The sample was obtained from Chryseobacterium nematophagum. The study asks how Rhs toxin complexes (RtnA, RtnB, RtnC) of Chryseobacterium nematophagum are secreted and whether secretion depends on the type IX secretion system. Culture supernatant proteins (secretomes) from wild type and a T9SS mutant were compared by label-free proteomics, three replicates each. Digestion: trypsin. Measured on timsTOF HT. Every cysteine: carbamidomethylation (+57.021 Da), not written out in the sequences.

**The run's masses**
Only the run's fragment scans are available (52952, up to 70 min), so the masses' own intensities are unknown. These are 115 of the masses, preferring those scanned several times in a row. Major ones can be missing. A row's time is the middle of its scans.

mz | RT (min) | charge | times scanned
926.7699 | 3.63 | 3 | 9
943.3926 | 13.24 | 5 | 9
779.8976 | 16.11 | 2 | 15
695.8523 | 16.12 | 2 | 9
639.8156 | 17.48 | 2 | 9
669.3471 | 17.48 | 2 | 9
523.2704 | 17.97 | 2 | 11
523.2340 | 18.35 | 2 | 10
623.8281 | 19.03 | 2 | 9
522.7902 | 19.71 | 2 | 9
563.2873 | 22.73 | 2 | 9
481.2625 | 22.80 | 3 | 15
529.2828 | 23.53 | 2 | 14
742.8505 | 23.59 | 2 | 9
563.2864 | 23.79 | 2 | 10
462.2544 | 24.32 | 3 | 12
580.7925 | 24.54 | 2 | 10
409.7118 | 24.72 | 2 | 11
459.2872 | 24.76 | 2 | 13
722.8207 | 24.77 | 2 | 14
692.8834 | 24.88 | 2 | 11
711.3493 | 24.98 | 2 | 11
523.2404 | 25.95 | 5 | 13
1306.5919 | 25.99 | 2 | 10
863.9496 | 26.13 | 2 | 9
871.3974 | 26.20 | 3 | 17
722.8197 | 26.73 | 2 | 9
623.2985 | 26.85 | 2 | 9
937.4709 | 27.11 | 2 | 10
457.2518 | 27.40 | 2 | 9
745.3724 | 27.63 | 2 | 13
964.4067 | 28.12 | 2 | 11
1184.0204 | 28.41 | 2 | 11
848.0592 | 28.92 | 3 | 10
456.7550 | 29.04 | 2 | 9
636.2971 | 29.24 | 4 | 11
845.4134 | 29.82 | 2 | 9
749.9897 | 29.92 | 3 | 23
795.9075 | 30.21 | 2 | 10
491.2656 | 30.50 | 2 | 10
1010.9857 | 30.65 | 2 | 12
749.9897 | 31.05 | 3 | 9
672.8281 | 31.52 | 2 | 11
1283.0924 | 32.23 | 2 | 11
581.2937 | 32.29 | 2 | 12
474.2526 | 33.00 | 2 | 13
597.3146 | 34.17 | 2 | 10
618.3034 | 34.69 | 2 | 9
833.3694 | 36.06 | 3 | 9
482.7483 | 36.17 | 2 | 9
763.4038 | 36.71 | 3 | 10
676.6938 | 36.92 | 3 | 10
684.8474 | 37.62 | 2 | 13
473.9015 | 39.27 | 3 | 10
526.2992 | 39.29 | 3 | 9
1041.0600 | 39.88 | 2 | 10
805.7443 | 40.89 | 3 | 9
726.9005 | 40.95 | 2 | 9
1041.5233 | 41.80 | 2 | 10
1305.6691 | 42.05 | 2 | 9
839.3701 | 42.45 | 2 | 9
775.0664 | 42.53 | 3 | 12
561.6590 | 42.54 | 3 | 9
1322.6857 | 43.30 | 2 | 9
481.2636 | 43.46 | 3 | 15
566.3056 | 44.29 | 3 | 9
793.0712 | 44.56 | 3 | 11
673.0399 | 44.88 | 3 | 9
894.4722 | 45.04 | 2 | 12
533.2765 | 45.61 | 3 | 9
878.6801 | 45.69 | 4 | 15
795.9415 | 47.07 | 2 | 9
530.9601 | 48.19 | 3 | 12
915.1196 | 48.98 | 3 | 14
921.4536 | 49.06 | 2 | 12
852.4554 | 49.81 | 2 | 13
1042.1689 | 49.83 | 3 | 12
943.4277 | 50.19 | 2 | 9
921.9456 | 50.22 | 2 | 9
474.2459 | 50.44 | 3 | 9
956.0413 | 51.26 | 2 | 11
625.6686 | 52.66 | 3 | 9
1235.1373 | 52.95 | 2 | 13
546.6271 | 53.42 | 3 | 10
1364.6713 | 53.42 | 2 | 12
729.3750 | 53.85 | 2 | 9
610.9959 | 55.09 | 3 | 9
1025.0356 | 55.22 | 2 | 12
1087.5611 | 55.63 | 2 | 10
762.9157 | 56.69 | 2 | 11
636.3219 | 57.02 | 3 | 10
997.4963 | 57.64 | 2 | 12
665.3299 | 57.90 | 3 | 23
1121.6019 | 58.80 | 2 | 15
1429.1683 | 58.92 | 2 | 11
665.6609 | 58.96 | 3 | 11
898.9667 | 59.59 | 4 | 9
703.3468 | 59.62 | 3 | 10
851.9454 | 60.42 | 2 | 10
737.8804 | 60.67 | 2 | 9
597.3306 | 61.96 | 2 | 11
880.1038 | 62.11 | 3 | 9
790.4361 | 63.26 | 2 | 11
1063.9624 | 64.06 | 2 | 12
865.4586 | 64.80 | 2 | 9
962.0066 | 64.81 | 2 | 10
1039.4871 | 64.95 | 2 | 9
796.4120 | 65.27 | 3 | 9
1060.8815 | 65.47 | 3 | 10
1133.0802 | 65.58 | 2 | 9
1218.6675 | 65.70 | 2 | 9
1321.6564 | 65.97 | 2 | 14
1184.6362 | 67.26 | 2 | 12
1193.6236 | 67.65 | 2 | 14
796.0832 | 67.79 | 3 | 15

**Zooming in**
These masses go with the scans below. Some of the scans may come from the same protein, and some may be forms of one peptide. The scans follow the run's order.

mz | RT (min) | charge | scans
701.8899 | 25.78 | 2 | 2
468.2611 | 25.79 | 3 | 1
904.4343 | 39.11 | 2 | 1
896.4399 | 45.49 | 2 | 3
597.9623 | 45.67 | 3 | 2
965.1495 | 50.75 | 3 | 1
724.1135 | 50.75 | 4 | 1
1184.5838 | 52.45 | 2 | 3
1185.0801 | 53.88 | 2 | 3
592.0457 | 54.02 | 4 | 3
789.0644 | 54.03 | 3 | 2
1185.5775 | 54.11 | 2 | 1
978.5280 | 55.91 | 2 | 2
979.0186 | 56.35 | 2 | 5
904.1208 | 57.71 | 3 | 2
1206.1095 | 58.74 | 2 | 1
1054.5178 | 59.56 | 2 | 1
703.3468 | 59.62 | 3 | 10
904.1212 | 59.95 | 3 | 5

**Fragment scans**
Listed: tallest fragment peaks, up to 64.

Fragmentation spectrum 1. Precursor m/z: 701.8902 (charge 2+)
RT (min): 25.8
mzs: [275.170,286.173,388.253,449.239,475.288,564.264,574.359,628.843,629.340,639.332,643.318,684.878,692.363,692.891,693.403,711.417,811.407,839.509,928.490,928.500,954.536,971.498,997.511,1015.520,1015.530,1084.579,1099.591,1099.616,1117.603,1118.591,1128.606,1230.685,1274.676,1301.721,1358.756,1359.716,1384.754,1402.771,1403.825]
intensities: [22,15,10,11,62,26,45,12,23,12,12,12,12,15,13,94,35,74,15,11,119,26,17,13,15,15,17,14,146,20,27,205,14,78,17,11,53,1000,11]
Labelled peaks: 275.17: y3 +GAK, 388.25: y4 +L, 475.29: y5 +S, 574.36: y6 +V, 711.42: y7 +H, 839.51: y8 +K, 954.54: y9 +D, 1117.60: y10 +Y, 1230.69: y11 +L, 1301.72: y12 +A, 286.17: b3 +TAL, 449.24: b4 +Y, 564.26: b5 +D, 692.36: b6 +K, 928.49: b8 +HV, 1015.52: b9 +S, 1128.61: b10 +L, 693.40: y7-H2O, 1099.59: y10-H2O, 811.41: b7-H2O, 997.51: b9-H2O, 1402.77: prec
Candidates, best first: {"TALYDKHVSLGAK": "99%"}
Source protein: Aminomethyltransferase (gcvT, A0A3M7LE30)

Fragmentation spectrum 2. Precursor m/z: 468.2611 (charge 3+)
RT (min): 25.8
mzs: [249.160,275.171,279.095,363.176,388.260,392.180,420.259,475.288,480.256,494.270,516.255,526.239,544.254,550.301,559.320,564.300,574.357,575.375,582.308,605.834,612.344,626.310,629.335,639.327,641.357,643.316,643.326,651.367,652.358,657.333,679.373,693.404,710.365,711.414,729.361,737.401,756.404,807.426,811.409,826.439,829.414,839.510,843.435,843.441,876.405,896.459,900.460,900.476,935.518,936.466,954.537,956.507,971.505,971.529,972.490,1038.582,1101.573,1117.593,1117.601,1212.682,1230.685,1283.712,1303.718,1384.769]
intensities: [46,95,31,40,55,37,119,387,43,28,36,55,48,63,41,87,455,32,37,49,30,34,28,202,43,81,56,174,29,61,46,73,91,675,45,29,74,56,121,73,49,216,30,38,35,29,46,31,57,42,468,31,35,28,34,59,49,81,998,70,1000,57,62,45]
The same neutral mass as scan 1, at another charge and at about the same time. Recurring here: that scan's y4, y5, y6, y7, y8, y9, y10 and y11.
Labelled peaks: 275.17: y3 +GAK, 388.26: y4 +L, 475.29: y5 +S, 574.36: y6 +V, 711.41: y7 +H, 839.51: y8 +K, 420.26: y8^2, 954.54: y9 +D, 1117.60: y10 +Y, 1230.69: y11 +L, 651.37: y12^2 +A, 829.41: b7, 693.40: y7-H2O, 550.30: y10-H2O^2, 1212.68: y11-H2O, 1283.71: y12-H2O, 811.41: b7-H2O, 279.10: internal-YD, 392.18: internal-LYD, 480.26: internal-DKHV, 544.25: internal-YDKH
Candidates, best first: {"TALYDKHVSLGAK": "99%"}
Source protein: Aminomethyltransferase (gcvT, A0A3M7LE30)

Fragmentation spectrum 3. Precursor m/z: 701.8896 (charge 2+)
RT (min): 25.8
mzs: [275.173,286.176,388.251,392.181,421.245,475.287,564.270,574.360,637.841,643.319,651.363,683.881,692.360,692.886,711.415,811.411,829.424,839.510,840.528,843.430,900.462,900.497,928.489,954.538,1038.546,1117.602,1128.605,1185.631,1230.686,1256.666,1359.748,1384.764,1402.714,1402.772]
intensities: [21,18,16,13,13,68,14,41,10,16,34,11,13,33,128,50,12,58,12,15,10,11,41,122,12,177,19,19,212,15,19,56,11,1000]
Same precursor as scan 1 and at about the same time. Recurring here: that scan's y4, y5, y6, y7, y8, y9, y10 and y11.
Labelled peaks: 275.17: y3 +GAK, 388.25: y4 +L, 475.29: y5 +S, 574.36: y6 +V, 711.42: y7 +H, 839.51: y8 +K, 954.54: y9 +D, 1117.60: y10 +Y, 1230.69: y11 +L, 651.36: y12^2 +A, 286.18: b3 +TAL, 564.27: b5 +YD, 692.36: b6 +K, 829.42: b7 +H, 928.49: b8 +V, 1128.61: b10 +SL, 1185.63: b11 +G, 1256.67: b12 +A, 811.41: b7-H2O, 900.50: a8, 692.89: prec-H2O^2, 1402.77: prec, 392.18: internal-LYD
Candidates, best first: {"TALYDKHVSLGAK": "99%"}
Source protein: Aminomethyltransferase (gcvT, A0A3M7LE30)

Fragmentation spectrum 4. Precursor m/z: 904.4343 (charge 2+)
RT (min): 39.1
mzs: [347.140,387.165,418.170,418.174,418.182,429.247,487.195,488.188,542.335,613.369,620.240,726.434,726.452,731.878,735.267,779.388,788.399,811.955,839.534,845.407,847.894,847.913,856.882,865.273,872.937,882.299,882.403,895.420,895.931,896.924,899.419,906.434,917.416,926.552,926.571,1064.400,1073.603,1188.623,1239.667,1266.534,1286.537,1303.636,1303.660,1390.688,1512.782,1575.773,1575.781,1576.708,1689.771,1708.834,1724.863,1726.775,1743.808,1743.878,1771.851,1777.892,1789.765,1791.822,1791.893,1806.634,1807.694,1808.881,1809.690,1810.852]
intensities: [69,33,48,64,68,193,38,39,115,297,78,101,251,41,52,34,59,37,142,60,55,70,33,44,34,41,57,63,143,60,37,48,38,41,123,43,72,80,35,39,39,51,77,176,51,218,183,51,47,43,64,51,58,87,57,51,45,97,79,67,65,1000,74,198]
Labelled peaks: 429.25: y4, 542.34: y5 +I, 613.37: y6 +A, 726.45: y7 +L, 839.53: y8 +L, 926.57: y9 +S, 1073.60: y10 +M[Oxidation], 1188.62: y11 +D, 1303.66: y12 +D, 1390.69: y13 +S, 1575.77: y15 +NA, 788.40: y15^2, 347.14: b3 +MTN, 418.17: b4 +A, 620.24: b6 +SD, 735.27: b7 +D, 882.30: b8 +M[Oxidation], 1266.53: b12, 1239.67: y12-CH4SO, 779.39: y15-H2O^2, 487.20: b5-H2O, 488.19: b5-NH3, 865.27: b8-NH3, 1064.40: b10-H2O, 895.42: prec-H2O^2, 895.93: prec-NH3^2
Candidates, best first: {"MTNASDDM[Oxidation]SLLAIQGPK": "99%"}
Source protein: Aminomethyltransferase (gcvT, A0A3M7LE30)

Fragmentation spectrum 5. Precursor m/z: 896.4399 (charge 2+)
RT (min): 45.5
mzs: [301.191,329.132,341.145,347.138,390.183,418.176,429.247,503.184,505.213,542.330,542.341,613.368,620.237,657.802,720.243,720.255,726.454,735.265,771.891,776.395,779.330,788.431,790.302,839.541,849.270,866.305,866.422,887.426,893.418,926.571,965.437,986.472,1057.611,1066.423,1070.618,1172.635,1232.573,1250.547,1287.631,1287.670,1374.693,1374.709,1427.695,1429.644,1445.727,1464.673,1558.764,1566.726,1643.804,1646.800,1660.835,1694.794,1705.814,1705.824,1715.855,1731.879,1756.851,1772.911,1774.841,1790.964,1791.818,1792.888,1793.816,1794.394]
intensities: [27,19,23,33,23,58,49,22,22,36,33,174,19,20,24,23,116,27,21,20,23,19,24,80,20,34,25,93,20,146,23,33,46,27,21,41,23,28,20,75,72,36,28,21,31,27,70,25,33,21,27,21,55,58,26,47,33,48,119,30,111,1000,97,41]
Compared with scan 4, the neutral mass is about 15.99 Da lighter. Recurring here: that scan's b6, b7, y4, y5, y6, y7, y8 and y9. Moved by the same mass: scan 4's b8 to 866.31, b12 to 1250.55, y10 to 1057.61, y11 to 1172.64, y12 to 1287.67.
Labelled peaks: 301.19: y3 +GPK, 429.25: y4 +Q, 542.33: y5 +I, 613.37: y6 +A, 726.45: y7 +L, 839.54: y8 +L, 926.57: y9 +S, 1057.61: y10 +M, 1172.64: y11 +D, 1287.67: y12 +D, 1374.69: y13 +S, 1445.73: y14 +A, 1660.84: y16 +TN, 347.14: b3 +MTN, 418.18: b4 +A, 505.21: b5 +S, 620.24: b6 +D, 735.27: b7 +D, 866.31: b8 +M, 1066.42: b10 +SL, 1250.55: b12 +LA, 771.89: y15-NH3^2, 1643.80: y16-NH3, 329.13: b3-H2O, 849.27: b8-NH3, 390.18: a4, 887.43: prec-H2O^2
Candidates, best first: {"MTNASDDMSLLAIQGPK": "99%"}
Source protein: Aminomethyltransferase (gcvT, A0A3M7LE30)

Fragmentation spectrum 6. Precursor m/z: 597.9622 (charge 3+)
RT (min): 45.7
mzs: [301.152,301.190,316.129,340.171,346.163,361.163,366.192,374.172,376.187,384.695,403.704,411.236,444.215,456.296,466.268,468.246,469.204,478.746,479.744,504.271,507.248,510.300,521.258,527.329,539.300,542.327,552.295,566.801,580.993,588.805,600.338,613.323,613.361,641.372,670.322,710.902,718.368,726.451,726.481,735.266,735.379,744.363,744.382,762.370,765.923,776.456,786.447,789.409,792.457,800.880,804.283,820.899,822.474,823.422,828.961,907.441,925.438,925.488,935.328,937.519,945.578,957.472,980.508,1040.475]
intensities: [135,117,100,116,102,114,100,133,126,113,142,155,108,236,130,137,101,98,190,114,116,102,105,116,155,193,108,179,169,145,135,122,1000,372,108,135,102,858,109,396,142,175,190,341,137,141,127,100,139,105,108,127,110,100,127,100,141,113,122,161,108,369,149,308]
Same neutral mass as scan 5, at another charge and at about the same time. The peaks in common include scan 5's b7, y3, y5, y6 and y7.
Labelled peaks: 301.19: y3 +GPK, 542.33: y5 +IQ, 613.36: y6 +A, 726.45: y7 +L, 735.27: b7, 411.24: y4-H2O, 935.33: b9-H2O
Candidates, best first: {"MTNASDDMSLLAIQGPK": "90%"}
Source protein: Aminomethyltransferase (gcvT, A0A3M7LE30)

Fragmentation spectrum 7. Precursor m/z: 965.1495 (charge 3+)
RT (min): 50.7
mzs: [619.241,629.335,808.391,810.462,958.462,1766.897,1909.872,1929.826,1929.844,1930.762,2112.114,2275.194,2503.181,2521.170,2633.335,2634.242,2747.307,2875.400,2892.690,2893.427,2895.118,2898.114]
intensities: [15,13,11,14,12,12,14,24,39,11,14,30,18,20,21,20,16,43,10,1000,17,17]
Labelled peaks: 810.46: y6, 1766.90: y15, 2112.11: y18 +FVV, 2275.19: y19 +Y, 2633.34: y22 +DDK, 619.24: b5, 2521.17: b21, 2634.24: b22 +I, 2747.31: b23 +L, 2893.43: prec
Candidates, best first: {"MEDDKYFVVVNASNIDKDWNHILK": "90%"}
Source protein: Aminomethyltransferase (gcvT, A0A3M7LE30)

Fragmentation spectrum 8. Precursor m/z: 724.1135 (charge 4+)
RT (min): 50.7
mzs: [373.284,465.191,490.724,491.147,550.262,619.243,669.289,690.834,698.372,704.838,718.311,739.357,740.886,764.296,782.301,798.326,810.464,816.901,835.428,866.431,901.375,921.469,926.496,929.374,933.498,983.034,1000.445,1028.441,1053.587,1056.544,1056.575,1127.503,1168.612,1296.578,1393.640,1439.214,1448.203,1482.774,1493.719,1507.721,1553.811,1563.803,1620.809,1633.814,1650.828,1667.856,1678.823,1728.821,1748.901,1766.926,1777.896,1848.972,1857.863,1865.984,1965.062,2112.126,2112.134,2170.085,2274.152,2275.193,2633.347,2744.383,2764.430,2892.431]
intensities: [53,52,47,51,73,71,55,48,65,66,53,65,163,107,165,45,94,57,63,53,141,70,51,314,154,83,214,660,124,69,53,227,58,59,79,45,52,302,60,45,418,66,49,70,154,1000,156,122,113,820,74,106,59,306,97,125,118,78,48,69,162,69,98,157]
Same neutral mass as scan 7, at another charge and at about the same time. Recurring here: scan 7's b5, y6, y15, y18, y19 and y22.
Labelled peaks: 373.28: y3 +ILK, 810.46: y6 +WNH, 1053.59: y8 +KD, 1168.61: y9 +D, 698.37: y11^2 +NI, 1482.77: y12 +S, 1553.81: y13 +A, 1667.86: y14 +N, 1766.93: y15 +V, 1865.98: y16 +V, 933.50: y16^2, 1965.06: y17 +V, 983.03: y17^2, 2112.13: y18 +F, 1056.58: y18^2, 2275.19: y19 +Y, 2633.35: y22 +DDK, 921.47: y23^3 +E, 491.15: b4, 619.24: b5 +K, 782.30: b6 +Y, 929.37: b7 +F, 465.19: b7^2, 1028.44: b8 +V, 1127.50: b9 +V, 1650.83: y14-NH3, 1748.90: y15-H2O, 1848.97: y16-NH3, 2744.38: y23-H2O, 764.30: b6-H2O, 1393.64: b12-H2O, 901.38: a7, 1000.45: a8
Candidates, best first: {"MEDDKYFVVVNASNIDKDWNHILK": "99%"}
Source protein: Aminomethyltransferase (gcvT, A0A3M7LE30)

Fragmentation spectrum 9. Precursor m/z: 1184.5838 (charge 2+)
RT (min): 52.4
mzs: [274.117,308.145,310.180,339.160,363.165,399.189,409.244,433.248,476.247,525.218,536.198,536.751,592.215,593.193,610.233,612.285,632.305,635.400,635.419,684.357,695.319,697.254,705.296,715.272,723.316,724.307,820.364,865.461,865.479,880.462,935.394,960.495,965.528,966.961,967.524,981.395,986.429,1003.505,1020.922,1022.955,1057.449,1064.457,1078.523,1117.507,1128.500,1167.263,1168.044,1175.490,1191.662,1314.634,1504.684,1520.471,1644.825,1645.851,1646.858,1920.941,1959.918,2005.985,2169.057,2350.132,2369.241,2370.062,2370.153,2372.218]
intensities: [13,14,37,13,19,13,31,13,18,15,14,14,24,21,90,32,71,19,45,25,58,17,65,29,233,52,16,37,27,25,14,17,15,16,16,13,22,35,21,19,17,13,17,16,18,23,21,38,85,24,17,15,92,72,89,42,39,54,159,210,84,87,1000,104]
Labelled peaks: 310.18: y2 +YK, 409.24: y3 +V, 635.42: y5 +LI, 865.46: y7 +DD, 1191.66: y11, 1645.85: y15, 2005.99: y18 +SCL, 1003.51: y18^2, 2169.06: y19 +Y, 363.17: b3 +AQY, 610.23: b5 +SC, 723.32: b6 +L, 820.36: b7 +P, 1959.92: b18, 592.22: b5-H2O, 593.19: b5-NH3, 705.30: b6-H2O, 695.32: a6, 1646.86: y15 13C
Candidates, best first: {"AQYSCLPNENGGIVDDLIVYK": "99%"}
Source protein: Aminomethyltransferase (gcvT, A0A3M7LE30)

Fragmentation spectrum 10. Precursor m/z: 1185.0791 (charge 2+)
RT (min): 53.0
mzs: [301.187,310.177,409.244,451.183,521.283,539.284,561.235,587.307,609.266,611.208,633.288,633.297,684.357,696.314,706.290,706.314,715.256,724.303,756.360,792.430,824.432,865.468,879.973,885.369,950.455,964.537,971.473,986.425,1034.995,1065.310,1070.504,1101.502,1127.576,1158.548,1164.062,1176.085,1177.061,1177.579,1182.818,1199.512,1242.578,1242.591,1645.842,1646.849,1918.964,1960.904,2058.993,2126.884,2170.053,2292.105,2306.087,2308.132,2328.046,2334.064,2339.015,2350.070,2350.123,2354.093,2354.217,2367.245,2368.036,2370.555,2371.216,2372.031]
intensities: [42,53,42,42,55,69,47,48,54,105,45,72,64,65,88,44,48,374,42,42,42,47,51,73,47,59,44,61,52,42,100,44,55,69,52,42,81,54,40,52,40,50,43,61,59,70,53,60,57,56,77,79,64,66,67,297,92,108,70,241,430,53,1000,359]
Relative to scan 9, this peptide measures about 0.99 Da heavier. Recurring here: scan 9's y2, y3, y7 and y15. Moved by the same mass: scan 9's b5 to 611.21, b6 to 724.30, b18 to 1960.90.
Labelled peaks: 310.18: y2 +YK, 409.24: y3 +V, 865.47: y7, 964.54: y8 +V, 1645.84: y15, 879.97: y16^2 +L, 1918.96: y17 +C, 451.18: b4, 611.21: b5 +C, 724.30: b6 +L, 1960.90: b18, 706.29: b6-H2O, 1646.85: y15 13C
Candidates, best first: {"AQ[Deamidated]YSCLPNENGGIVDDLIVYK": "75%"}
Source protein: Aminomethyltransferase (gcvT, A0A3M7LE30), if the peptide is right

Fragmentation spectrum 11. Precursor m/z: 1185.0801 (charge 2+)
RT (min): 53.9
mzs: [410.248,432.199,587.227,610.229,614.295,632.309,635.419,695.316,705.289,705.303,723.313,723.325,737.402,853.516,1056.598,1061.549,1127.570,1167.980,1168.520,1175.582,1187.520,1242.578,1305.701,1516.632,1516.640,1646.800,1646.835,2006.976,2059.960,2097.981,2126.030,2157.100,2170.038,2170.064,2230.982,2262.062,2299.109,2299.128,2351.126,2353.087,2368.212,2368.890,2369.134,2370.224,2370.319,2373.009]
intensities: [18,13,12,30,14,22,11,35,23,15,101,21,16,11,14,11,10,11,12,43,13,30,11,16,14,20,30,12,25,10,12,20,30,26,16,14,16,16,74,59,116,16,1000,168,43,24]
Compared with scan 9, the neutral mass is about 0.99 Da heavier. Shared peaks include scan 9's b5, b6 and y5. Moved by the same mass: scan 9's y15 to 1646.84, y18 to 2006.98, y19 to 2170.04.
Labelled peaks: 635.42: y5, 1305.70: y12, 1646.84: y15 +PN[Deamidated]E, 2006.98: y18 +SCL, 2170.04: y19 +Y, 610.23: b5, 723.31: b6 +L, 2059.96: b19, 705.30: b6-H2O, 695.32: a6, 2369.13: prec
Candidates, best first: {"AQYSCLPN[Deamidated]ENGGIVDDLIVYK": "75%", "AQYSCLPNEN[Deamidated]GGIVDDLIVYK": "10%"}
These differ only in where the modification sits.
Source protein: Aminomethyltransferase (gcvT, A0A3M7LE30)

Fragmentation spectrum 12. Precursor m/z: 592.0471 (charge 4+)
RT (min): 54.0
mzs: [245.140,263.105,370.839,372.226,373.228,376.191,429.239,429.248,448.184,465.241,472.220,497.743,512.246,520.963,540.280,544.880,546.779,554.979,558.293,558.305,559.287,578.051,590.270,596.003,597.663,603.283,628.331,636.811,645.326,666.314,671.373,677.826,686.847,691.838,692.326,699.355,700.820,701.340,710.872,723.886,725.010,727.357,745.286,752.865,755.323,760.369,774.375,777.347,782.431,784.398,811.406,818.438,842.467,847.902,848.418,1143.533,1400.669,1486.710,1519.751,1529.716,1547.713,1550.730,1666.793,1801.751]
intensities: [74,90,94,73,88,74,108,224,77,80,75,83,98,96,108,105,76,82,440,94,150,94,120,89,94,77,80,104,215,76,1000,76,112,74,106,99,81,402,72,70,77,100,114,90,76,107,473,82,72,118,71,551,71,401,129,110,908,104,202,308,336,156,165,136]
Labelled peaks: 372.23: y4, 429.25: y5 +G, 558.29: y6 +E, 671.37: y7 +I, 818.44: y8 +F, 636.81: b12^2, 1400.67: b13 +Q, 1547.71: b14 +F, 774.38: b14^2, 847.90: b15^2 +F, 540.28: y6-H2O, 701.34: y13-NH3^2, 465.24: b9-H2O^2, 691.84: b13-H2O^2, 692.33: b13-NH3^2, 1529.72: b14-H2O, 1519.75: a14, 263.11: internal-FD, 376.19: internal-LFD
Candidates, best first: {"EKAGLFDVSHMGQFFIEGPGAK": "90%"}
Source protein: Aminomethyltransferase (gcvT, A0A3M7LE30)

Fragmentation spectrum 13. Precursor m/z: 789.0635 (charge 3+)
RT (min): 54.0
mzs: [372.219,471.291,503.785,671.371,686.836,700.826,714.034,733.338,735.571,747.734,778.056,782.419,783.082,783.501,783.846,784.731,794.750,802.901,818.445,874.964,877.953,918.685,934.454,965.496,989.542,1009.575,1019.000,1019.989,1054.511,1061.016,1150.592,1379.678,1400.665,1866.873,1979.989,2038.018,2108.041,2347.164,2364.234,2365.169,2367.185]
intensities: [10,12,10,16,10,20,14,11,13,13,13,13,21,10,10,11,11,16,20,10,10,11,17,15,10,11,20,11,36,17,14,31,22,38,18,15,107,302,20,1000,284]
Same neutral mass as scan 12, at another charge and at about the same time. The peaks in common include that scan's b13, y4, y7 and y8.
Labelled peaks: 372.22: y4, 671.37: y7 +IEG, 818.45: y8 +F, 965.50: y9 +F, 1150.59: y11 +GQ, 802.90: y15^2, 1866.87: y17 +FD, 1979.99: y18 +L, 1019.00: y19^2 +G, 2108.04: y20 +A, 1054.51: y20^2, 1400.67: b13, 700.83: b13^2, 2365.17: prec
Candidates, best first: {"EKAGLFDVSHMGQFFIEGPGAK": "90%"}
Source protein: Aminomethyltransferase (gcvT, A0A3M7LE30)

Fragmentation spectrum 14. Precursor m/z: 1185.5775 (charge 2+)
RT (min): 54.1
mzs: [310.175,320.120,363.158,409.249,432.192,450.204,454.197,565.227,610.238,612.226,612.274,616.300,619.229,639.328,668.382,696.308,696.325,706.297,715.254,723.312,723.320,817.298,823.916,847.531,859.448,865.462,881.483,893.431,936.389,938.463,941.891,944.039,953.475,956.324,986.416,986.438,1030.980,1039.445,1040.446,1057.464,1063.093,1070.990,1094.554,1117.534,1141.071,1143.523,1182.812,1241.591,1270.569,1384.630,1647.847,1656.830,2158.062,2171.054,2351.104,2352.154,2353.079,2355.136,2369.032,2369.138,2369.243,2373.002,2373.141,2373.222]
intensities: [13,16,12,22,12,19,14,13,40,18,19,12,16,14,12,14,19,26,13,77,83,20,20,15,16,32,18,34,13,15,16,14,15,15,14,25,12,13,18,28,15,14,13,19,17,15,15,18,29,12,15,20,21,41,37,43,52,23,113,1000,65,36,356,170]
Labelled peaks: 310.18: y2 +YK, 409.25: y3 +V, 865.46: y7, 823.92: y15^2, 450.20: b4, 610.24: b5 +C, 723.31: b6 +L, 432.19: b4-H2O, 706.30: b6-NH3, 2369.14: prec
Candidates, best first: {"AQYSCLPNEN[Deamidated]GGIVDDLIVYK isolated at M+1": "35%", "AQYSCLPN[Deamidated]EN[Deamidated]GGIVDDLIVYK": "25%", "AQYSCLPN[Deamidated]ENGGIVDDLIVYK isolated at M+1": "15%"}
Either deamidation, or the instrument picked a heavier isotope.
Source protein: Aminomethyltransferase (gcvT, A0A3M7LE30), if the peptide is right

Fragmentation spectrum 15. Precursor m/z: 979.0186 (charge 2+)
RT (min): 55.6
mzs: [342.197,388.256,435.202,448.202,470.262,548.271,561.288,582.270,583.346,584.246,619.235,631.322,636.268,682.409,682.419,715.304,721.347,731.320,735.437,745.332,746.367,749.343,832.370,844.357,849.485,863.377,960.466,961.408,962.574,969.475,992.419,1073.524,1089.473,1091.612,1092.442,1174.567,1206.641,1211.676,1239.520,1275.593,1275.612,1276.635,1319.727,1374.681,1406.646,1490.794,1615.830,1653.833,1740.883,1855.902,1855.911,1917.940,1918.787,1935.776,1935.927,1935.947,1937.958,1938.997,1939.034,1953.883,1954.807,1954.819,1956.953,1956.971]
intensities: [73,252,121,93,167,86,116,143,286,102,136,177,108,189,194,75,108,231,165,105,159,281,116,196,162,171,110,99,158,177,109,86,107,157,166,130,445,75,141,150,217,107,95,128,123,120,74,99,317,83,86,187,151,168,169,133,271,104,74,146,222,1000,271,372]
Labelled peaks: 448.20: y4, 561.29: y5 +L, 746.37: y7 +NA, 1073.52: y10 +NNV, 1174.57: y11 +T, 1275.61: y12 +T, 1374.68: y13 +V, 1615.83: y15 +QL, 342.20: b3 +DLL, 470.26: b4 +Q, 583.35: b5 +L, 682.41: b6 +V, 1211.68: b11
Candidates, best first: {"DLLQLVTTNNVNALEN[Deamidated]GK": "95%"}
Source protein: Aminomethyltransferase (gcvT, A0A3M7LE30)

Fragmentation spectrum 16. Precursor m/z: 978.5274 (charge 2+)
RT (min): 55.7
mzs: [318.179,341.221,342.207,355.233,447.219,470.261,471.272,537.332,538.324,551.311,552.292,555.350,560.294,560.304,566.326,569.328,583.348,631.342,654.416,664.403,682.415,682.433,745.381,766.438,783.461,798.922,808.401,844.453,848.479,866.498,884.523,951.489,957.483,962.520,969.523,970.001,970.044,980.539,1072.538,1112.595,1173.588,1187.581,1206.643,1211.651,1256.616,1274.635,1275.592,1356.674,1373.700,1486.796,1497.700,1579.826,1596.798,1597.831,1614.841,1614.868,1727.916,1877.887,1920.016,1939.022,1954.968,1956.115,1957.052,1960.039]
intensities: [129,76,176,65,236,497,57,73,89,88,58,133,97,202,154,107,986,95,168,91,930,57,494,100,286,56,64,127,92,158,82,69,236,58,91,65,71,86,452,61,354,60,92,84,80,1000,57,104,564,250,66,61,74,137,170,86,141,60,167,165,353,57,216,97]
Compared with scan 15, this peptide measures about 0.98 Da lighter. Recurring here: that scan's b3, b4, b5, b6 and b11. Shifted by that mass: scan 15's y4 to 447.22, y5 to 560.30, y7 to 745.38, y10 to 1072.54, y11 to 1173.59.
Labelled peaks: 318.18: y3 +NGK, 447.22: y4 +E, 560.30: y5 +L, 631.34: y6 +A, 745.38: y7 +N, 844.45: y8 +V, 1072.54: y10 +NN, 1173.59: y11 +T, 1274.64: y12 +T, 1373.70: y13 +V, 1486.80: y14 +L, 1614.84: y15 +Q, 1727.92: y16 +L, 342.21: b3 +DLL, 470.26: b4 +Q, 583.35: b5 +L, 682.42: b6 +V, 783.46: b7 +T, 1112.60: b10 +TNN, 1211.65: b11 +V, 1256.62: y12-H2O, 1356.67: y13-NH3, 1597.83: y15-NH3, 798.92: y15-H2O^2, 566.33: b5-NH3, 664.40: b6-H2O, 766.44: b7-NH3, 866.50: b8-H2O, 980.54: b9-H2O, 555.35: a5, 654.42: a6, 969.52: prec-H2O^2, 970.00: prec-NH3^2, 341.22: internal-QLV, 355.23: internal-LLQ
Candidates, best first: {"DLLQLVTTNNVNALENGK": "99%"}
Source protein: Aminomethyltransferase (gcvT, A0A3M7LE30)

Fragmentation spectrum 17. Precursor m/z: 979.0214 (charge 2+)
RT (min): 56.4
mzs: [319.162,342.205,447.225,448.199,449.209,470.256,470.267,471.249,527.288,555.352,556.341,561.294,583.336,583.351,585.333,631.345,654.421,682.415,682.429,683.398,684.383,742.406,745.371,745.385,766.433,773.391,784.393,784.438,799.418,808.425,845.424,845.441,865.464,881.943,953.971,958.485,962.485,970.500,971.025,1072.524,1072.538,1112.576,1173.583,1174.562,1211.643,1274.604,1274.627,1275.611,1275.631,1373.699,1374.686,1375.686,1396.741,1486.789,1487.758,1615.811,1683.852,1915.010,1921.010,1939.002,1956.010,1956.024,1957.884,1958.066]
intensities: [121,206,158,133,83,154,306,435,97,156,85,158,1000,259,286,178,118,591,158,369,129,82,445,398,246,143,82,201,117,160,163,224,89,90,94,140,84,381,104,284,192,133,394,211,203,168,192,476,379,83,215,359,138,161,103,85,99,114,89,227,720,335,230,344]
Against scan 16, this peptide measures about 0.99 Da heavier. Shared peaks include that scan's y4, y6, y7, y10, y11, y12, y13 and y14. Shifted by that mass: that scan's b4 to 471.25, b6 to 683.40, b7 to 784.44, y15 to 1615.81.
Labelled peaks: 447.23: y4, 631.35: y6 +AL, 745.39: y7 +N, 958.49: y9 +NV, 1072.54: y10 +N, 1173.58: y11 +T, 1274.63: y12 +T, 1373.70: y13 +V, 1486.79: y14 +L, 1615.81: y15 +Q[Deamidated], 808.43: y15^2, 342.21: b3 +DLL, 471.25: b4 +Q[Deamidated], 683.40: b6 +LV, 784.44: b7 +T, 799.42: y15-H2O^2, 766.43: b7-H2O, 970.50: prec-NH3^2
Candidates, best first: {"DLLQ[Deamidated]LVTTNNVNALENGK": "55%", "DLLQLVTTNNVNALENGK isolated at M+1": "20%"}
Either deamidation, or the instrument picked a heavier isotope.
Source protein: Aminomethyltransferase (gcvT, A0A3M7LE30), if the peptide is right

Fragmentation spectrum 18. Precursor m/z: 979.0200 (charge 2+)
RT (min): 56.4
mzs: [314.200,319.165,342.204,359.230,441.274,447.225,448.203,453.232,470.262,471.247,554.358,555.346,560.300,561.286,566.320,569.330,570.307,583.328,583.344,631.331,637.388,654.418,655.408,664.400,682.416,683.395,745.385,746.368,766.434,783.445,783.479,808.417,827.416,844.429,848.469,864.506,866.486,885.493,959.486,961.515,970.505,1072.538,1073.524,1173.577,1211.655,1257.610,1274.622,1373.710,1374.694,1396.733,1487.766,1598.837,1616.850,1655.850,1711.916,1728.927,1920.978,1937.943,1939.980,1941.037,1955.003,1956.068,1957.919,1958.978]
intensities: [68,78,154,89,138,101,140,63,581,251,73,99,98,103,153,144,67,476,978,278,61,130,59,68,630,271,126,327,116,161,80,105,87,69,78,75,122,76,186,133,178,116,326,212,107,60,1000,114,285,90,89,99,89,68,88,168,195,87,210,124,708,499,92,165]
The same precursor as scan 15. Recurring here: that scan's b5, b6, b11, y4, y5, y7, y10 and y13.
Labelled peaks: 319.17: y3 +N[Deamidated]GK, 448.20: y4 +E, 561.29: y5 +L, 746.37: y7 +NA, 959.49: y9 +NV, 1073.52: y10 +N, 1374.69: y13 +VTT, 1487.77: y14 +L, 808.42: y15^2 +Q, 1728.93: y16 +L, 342.20: b3 +DLL, 470.26: b4 +Q, 583.34: b5 +L, 682.42: b6 +V, 1211.66: b11, 1396.73: b13 +NA, 827.42: y8-H2O, 471.25: y9-H2O^2, 1257.61: y12-H2O, 1711.92: y16-NH3, 453.23: b4-NH3, 566.32: b5-NH3, 664.40: b6-H2O, 766.43: b7-NH3, 866.49: b8-H2O, 654.42: a6, 970.51: prec-NH3^2
Candidates, best first: {"DLLQLVTTNNVNALEN[Deamidated]GK": "95%"}
Source protein: Aminomethyltransferase (gcvT, A0A3M7LE30)

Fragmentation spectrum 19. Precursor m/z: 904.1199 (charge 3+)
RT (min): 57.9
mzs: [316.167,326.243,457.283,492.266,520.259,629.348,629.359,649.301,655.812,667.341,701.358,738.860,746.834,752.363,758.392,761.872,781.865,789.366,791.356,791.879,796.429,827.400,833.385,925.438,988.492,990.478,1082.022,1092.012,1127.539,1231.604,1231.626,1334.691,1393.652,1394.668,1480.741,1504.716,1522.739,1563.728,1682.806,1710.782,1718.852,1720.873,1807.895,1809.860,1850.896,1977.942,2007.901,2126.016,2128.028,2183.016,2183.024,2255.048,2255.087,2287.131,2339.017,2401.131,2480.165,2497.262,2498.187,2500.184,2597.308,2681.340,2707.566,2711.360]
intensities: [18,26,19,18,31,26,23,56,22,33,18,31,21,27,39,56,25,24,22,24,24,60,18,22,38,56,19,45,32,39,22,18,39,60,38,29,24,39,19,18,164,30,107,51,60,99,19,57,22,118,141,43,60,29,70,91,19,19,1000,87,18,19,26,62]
Labelled peaks: 629.35: y5, 758.39: y6 +E, 988.49: y8 +TE, 1231.60: y11 +SGV, 1394.67: y12 +Y, 1522.74: y13 +Q, 761.87: y13^2, 1718.85: y15 +PV, 925.44: y16^2 +M, 2126.02: y18 +FE, 2183.02: y19 +G, 1092.01: y19^2, 1127.54: y20^2 +A, 2401.13: y21 +F, 2498.19: y22 +P, 457.28: b4, 1504.72: y13-H2O, 2480.17: y22-H2O, 316.17: internal-PFA, 520.26: internal-PFAGF, 649.30: internal-PFAGFE
Candidates, best first: {"IVPFAGFEMPVQYSGVTEEHFAVR": "99%"}
Source protein: Aminomethyltransferase (gcvT, A0A3M7LE30)

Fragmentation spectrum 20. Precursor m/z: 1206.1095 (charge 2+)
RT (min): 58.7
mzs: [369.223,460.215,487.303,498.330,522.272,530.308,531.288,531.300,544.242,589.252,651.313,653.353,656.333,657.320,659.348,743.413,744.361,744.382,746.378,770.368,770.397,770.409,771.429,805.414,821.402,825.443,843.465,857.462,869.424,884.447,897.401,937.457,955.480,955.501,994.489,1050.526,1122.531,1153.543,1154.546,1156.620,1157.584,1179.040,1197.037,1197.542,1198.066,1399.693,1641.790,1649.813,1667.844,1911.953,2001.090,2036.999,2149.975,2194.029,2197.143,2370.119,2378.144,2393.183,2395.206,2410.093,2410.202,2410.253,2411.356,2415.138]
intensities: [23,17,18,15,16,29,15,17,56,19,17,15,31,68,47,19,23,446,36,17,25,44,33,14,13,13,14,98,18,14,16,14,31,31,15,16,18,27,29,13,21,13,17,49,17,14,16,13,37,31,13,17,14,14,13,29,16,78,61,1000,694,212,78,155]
Labelled peaks: 487.30: y5, 744.38: y7 +PC, 857.46: y8 +I, 1156.62: y11 +EGI, 1399.69: y13 +EN, 1641.79: y16 +NAG, 821.40: y16^2, 544.24: b4, 657.32: b5 +I, 770.41: b6 +I, 884.45: b7 +N, 955.48: b8 +A, 1667.84: b15, 869.42: y17-NH3^2, 994.49: b9-H2O, 1649.81: b15-H2O
Candidates, best first: {"LWDEIINAGENEGIIPCGLAAR": "90%"}
Source protein: Aminomethyltransferase (gcvT, A0A3M7LE30)
Probably mixed in: GFGFIEMNDDEGQQAIEALNGR, charge 2, m/z 1206.05; its peaks: 522.27: b5, 651.31: b6, 659.35: y6, 843.47: y8, 2149.98: y19

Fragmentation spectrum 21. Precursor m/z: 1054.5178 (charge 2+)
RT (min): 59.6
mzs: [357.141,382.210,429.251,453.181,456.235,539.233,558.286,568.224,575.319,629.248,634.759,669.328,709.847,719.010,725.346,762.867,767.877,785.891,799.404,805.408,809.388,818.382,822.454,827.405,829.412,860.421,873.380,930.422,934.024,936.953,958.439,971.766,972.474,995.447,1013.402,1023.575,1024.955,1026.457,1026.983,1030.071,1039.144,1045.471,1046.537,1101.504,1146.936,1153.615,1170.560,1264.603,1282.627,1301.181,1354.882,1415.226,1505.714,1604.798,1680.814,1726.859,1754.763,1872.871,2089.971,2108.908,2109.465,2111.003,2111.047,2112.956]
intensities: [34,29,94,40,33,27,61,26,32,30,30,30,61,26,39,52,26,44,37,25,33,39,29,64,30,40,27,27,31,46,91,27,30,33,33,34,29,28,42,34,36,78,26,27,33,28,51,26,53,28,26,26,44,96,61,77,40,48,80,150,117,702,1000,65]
Labelled peaks: 429.25: y5, 558.29: y6 +E, 709.85: y13^2, 1505.71: y14 +S, 1604.80: y15 +V, 860.42: y16^2 +D, 827.41: b8, 958.44: b9 +M, 1264.60: y12-NH3, 809.39: b8-H2O, 1872.87: b18-H2O, 936.95: b18-H2O^2, 972.47: b19-H2O^2, 799.40: a8
Candidates, best first: {"AGLFDVSHMGQFFIEGPGAK": "90%"}
Source protein: Aminomethyltransferase (gcvT, A0A3M7LE30)

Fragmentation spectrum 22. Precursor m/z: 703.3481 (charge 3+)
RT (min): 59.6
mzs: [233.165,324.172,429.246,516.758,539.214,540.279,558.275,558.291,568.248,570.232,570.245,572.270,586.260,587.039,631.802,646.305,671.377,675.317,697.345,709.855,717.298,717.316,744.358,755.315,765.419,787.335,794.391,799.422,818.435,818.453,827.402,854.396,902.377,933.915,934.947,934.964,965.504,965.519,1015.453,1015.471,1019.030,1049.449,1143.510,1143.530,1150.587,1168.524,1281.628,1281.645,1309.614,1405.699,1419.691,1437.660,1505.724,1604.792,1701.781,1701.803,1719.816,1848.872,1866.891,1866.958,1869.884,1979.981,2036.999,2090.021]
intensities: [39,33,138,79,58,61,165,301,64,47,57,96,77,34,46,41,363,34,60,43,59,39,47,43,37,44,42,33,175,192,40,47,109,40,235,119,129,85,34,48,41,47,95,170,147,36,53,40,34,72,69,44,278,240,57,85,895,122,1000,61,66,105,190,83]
The same neutral mass as scan 21, at another charge and at about the same time. The peaks in common include scan 21's b8, y5, y6, y13^2, y14 and y15.
Labelled peaks: 429.25: y5, 558.29: y6 +E, 671.38: y7 +I, 818.44: y8 +F, 965.50: y9 +F, 1150.59: y11 +GQ, 1281.63: y12 +M, 709.86: y13^2 +H, 1505.72: y14 +S, 1604.79: y15 +V, 1719.82: y16 +D, 1866.89: y17 +F, 1979.98: y18 +L, 2037.00: y19 +G, 827.40: b8, 1015.47: b10 +MG, 1143.53: b11 +Q, 572.27: b11^2, 1437.66: b13 +FF, 540.28: y6-H2O, 744.36: y14-H2O^2, 794.39: y15-NH3^2, 1701.80: y16-H2O, 1848.87: y17-H2O, 697.35: prec-H2O^3
Candidates, best first: {"AGLFDVSHMGQFFIEGPGAK": "99%"}
Source protein: Aminomethyltransferase (gcvT, A0A3M7LE30)

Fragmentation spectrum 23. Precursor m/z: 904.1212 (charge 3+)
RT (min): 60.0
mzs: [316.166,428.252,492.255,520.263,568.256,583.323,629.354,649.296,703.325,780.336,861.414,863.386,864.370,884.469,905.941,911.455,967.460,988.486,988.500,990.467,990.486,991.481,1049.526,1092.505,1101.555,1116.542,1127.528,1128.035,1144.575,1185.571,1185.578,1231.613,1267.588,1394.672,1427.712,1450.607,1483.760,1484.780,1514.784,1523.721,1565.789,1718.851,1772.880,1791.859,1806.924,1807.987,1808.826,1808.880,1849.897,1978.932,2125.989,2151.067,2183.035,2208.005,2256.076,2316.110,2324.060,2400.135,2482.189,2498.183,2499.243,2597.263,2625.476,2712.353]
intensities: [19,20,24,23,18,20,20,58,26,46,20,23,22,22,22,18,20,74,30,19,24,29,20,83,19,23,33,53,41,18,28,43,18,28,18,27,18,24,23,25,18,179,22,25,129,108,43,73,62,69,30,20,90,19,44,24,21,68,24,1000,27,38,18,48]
The same precursor as scan 19, but 2 min later. Shared peaks include scan 19's y8, y11, y12, y15, y18, y19, y20^2 and y22.
Labelled peaks: 629.35: y5, 988.49: y8 +TEE, 1144.58: y10 +GV, 1231.61: y11 +S, 1394.67: y12 +Y, 1718.85: y15 +PVQ, 1849.90: y16 +M, 1978.93: y17 +E, 2125.99: y18 +F, 2183.04: y19 +G, 1127.53: y20^2 +A, 2498.18: y22 +PF, 2597.26: y23 +V, 316.17: internal-PFA, 649.30: internal-PFAGFE, 1128.04: y20^2 13C
Candidates, best first: {"IVPFAGFEMPVQYSGVTEEHFAVR": "99%"}
Source protein: Aminomethyltransferase (gcvT, A0A3M7LE30)

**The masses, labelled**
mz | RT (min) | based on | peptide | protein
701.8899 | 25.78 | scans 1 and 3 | TALYDKHVSLGAK | gcvT
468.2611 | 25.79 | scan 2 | TALYDKHVSLGAK | gcvT
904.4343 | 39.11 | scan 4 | MTNASDDM[Oxidation]SLLAIQGPK | gcvT
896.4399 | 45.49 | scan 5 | MTNASDDMSLLAIQGPK | gcvT
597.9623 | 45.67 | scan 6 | MTNASDDMSLLAIQGPK | gcvT
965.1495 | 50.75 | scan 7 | MEDDKYFVVVNASNIDKDWNHILK | gcvT
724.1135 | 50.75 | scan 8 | MEDDKYFVVVNASNIDKDWNHILK | gcvT
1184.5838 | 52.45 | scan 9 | AQYSCLPNENGGIVDDLIVYK | gcvT
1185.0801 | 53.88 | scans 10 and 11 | AQ[Deamidated]YSCLPNENGGIVDDLIVYK (uncertain) | gcvT, if the peptide is right
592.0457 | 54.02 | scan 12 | EKAGLFDVSHMGQFFIEGPGAK | gcvT
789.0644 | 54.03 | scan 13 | EKAGLFDVSHMGQFFIEGPGAK | gcvT
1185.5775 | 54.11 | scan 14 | AQYSCLPNEN[Deamidated]GGIVDDLIVYK isolated at M+1 (only a guess) | gcvT, if the peptide is right
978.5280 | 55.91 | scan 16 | DLLQLVTTNNVNALENGK | gcvT
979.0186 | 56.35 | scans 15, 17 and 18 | DLLQLVTTNNVNALEN[Deamidated]GK | gcvT
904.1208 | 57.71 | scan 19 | IVPFAGFEMPVQYSGVTEEHFAVR | gcvT
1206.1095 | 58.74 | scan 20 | LWDEIINAGENEGIIPCGLAAR | gcvT
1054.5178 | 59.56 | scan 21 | AGLFDVSHMGQFFIEGPGAK | gcvT
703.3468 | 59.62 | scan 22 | AGLFDVSHMGQFFIEGPGAK | gcvT
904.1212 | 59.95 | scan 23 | IVPFAGFEMPVQYSGVTEEHFAVR | gcvT

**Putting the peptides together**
- Scans 1, 2, 3, 4, 5, 6, 7, 8, 9, 11, 12, 13, 15, 16, 18, 19, 20, 21, 22 and 23: 9 peptides of Aminomethyltransferase (gcvT, A0A3M7LE30). These scans cover residues 4-125, 133-149 and 206-227 of its 358 residues. Scans 10, 14 and 17 may belong here too.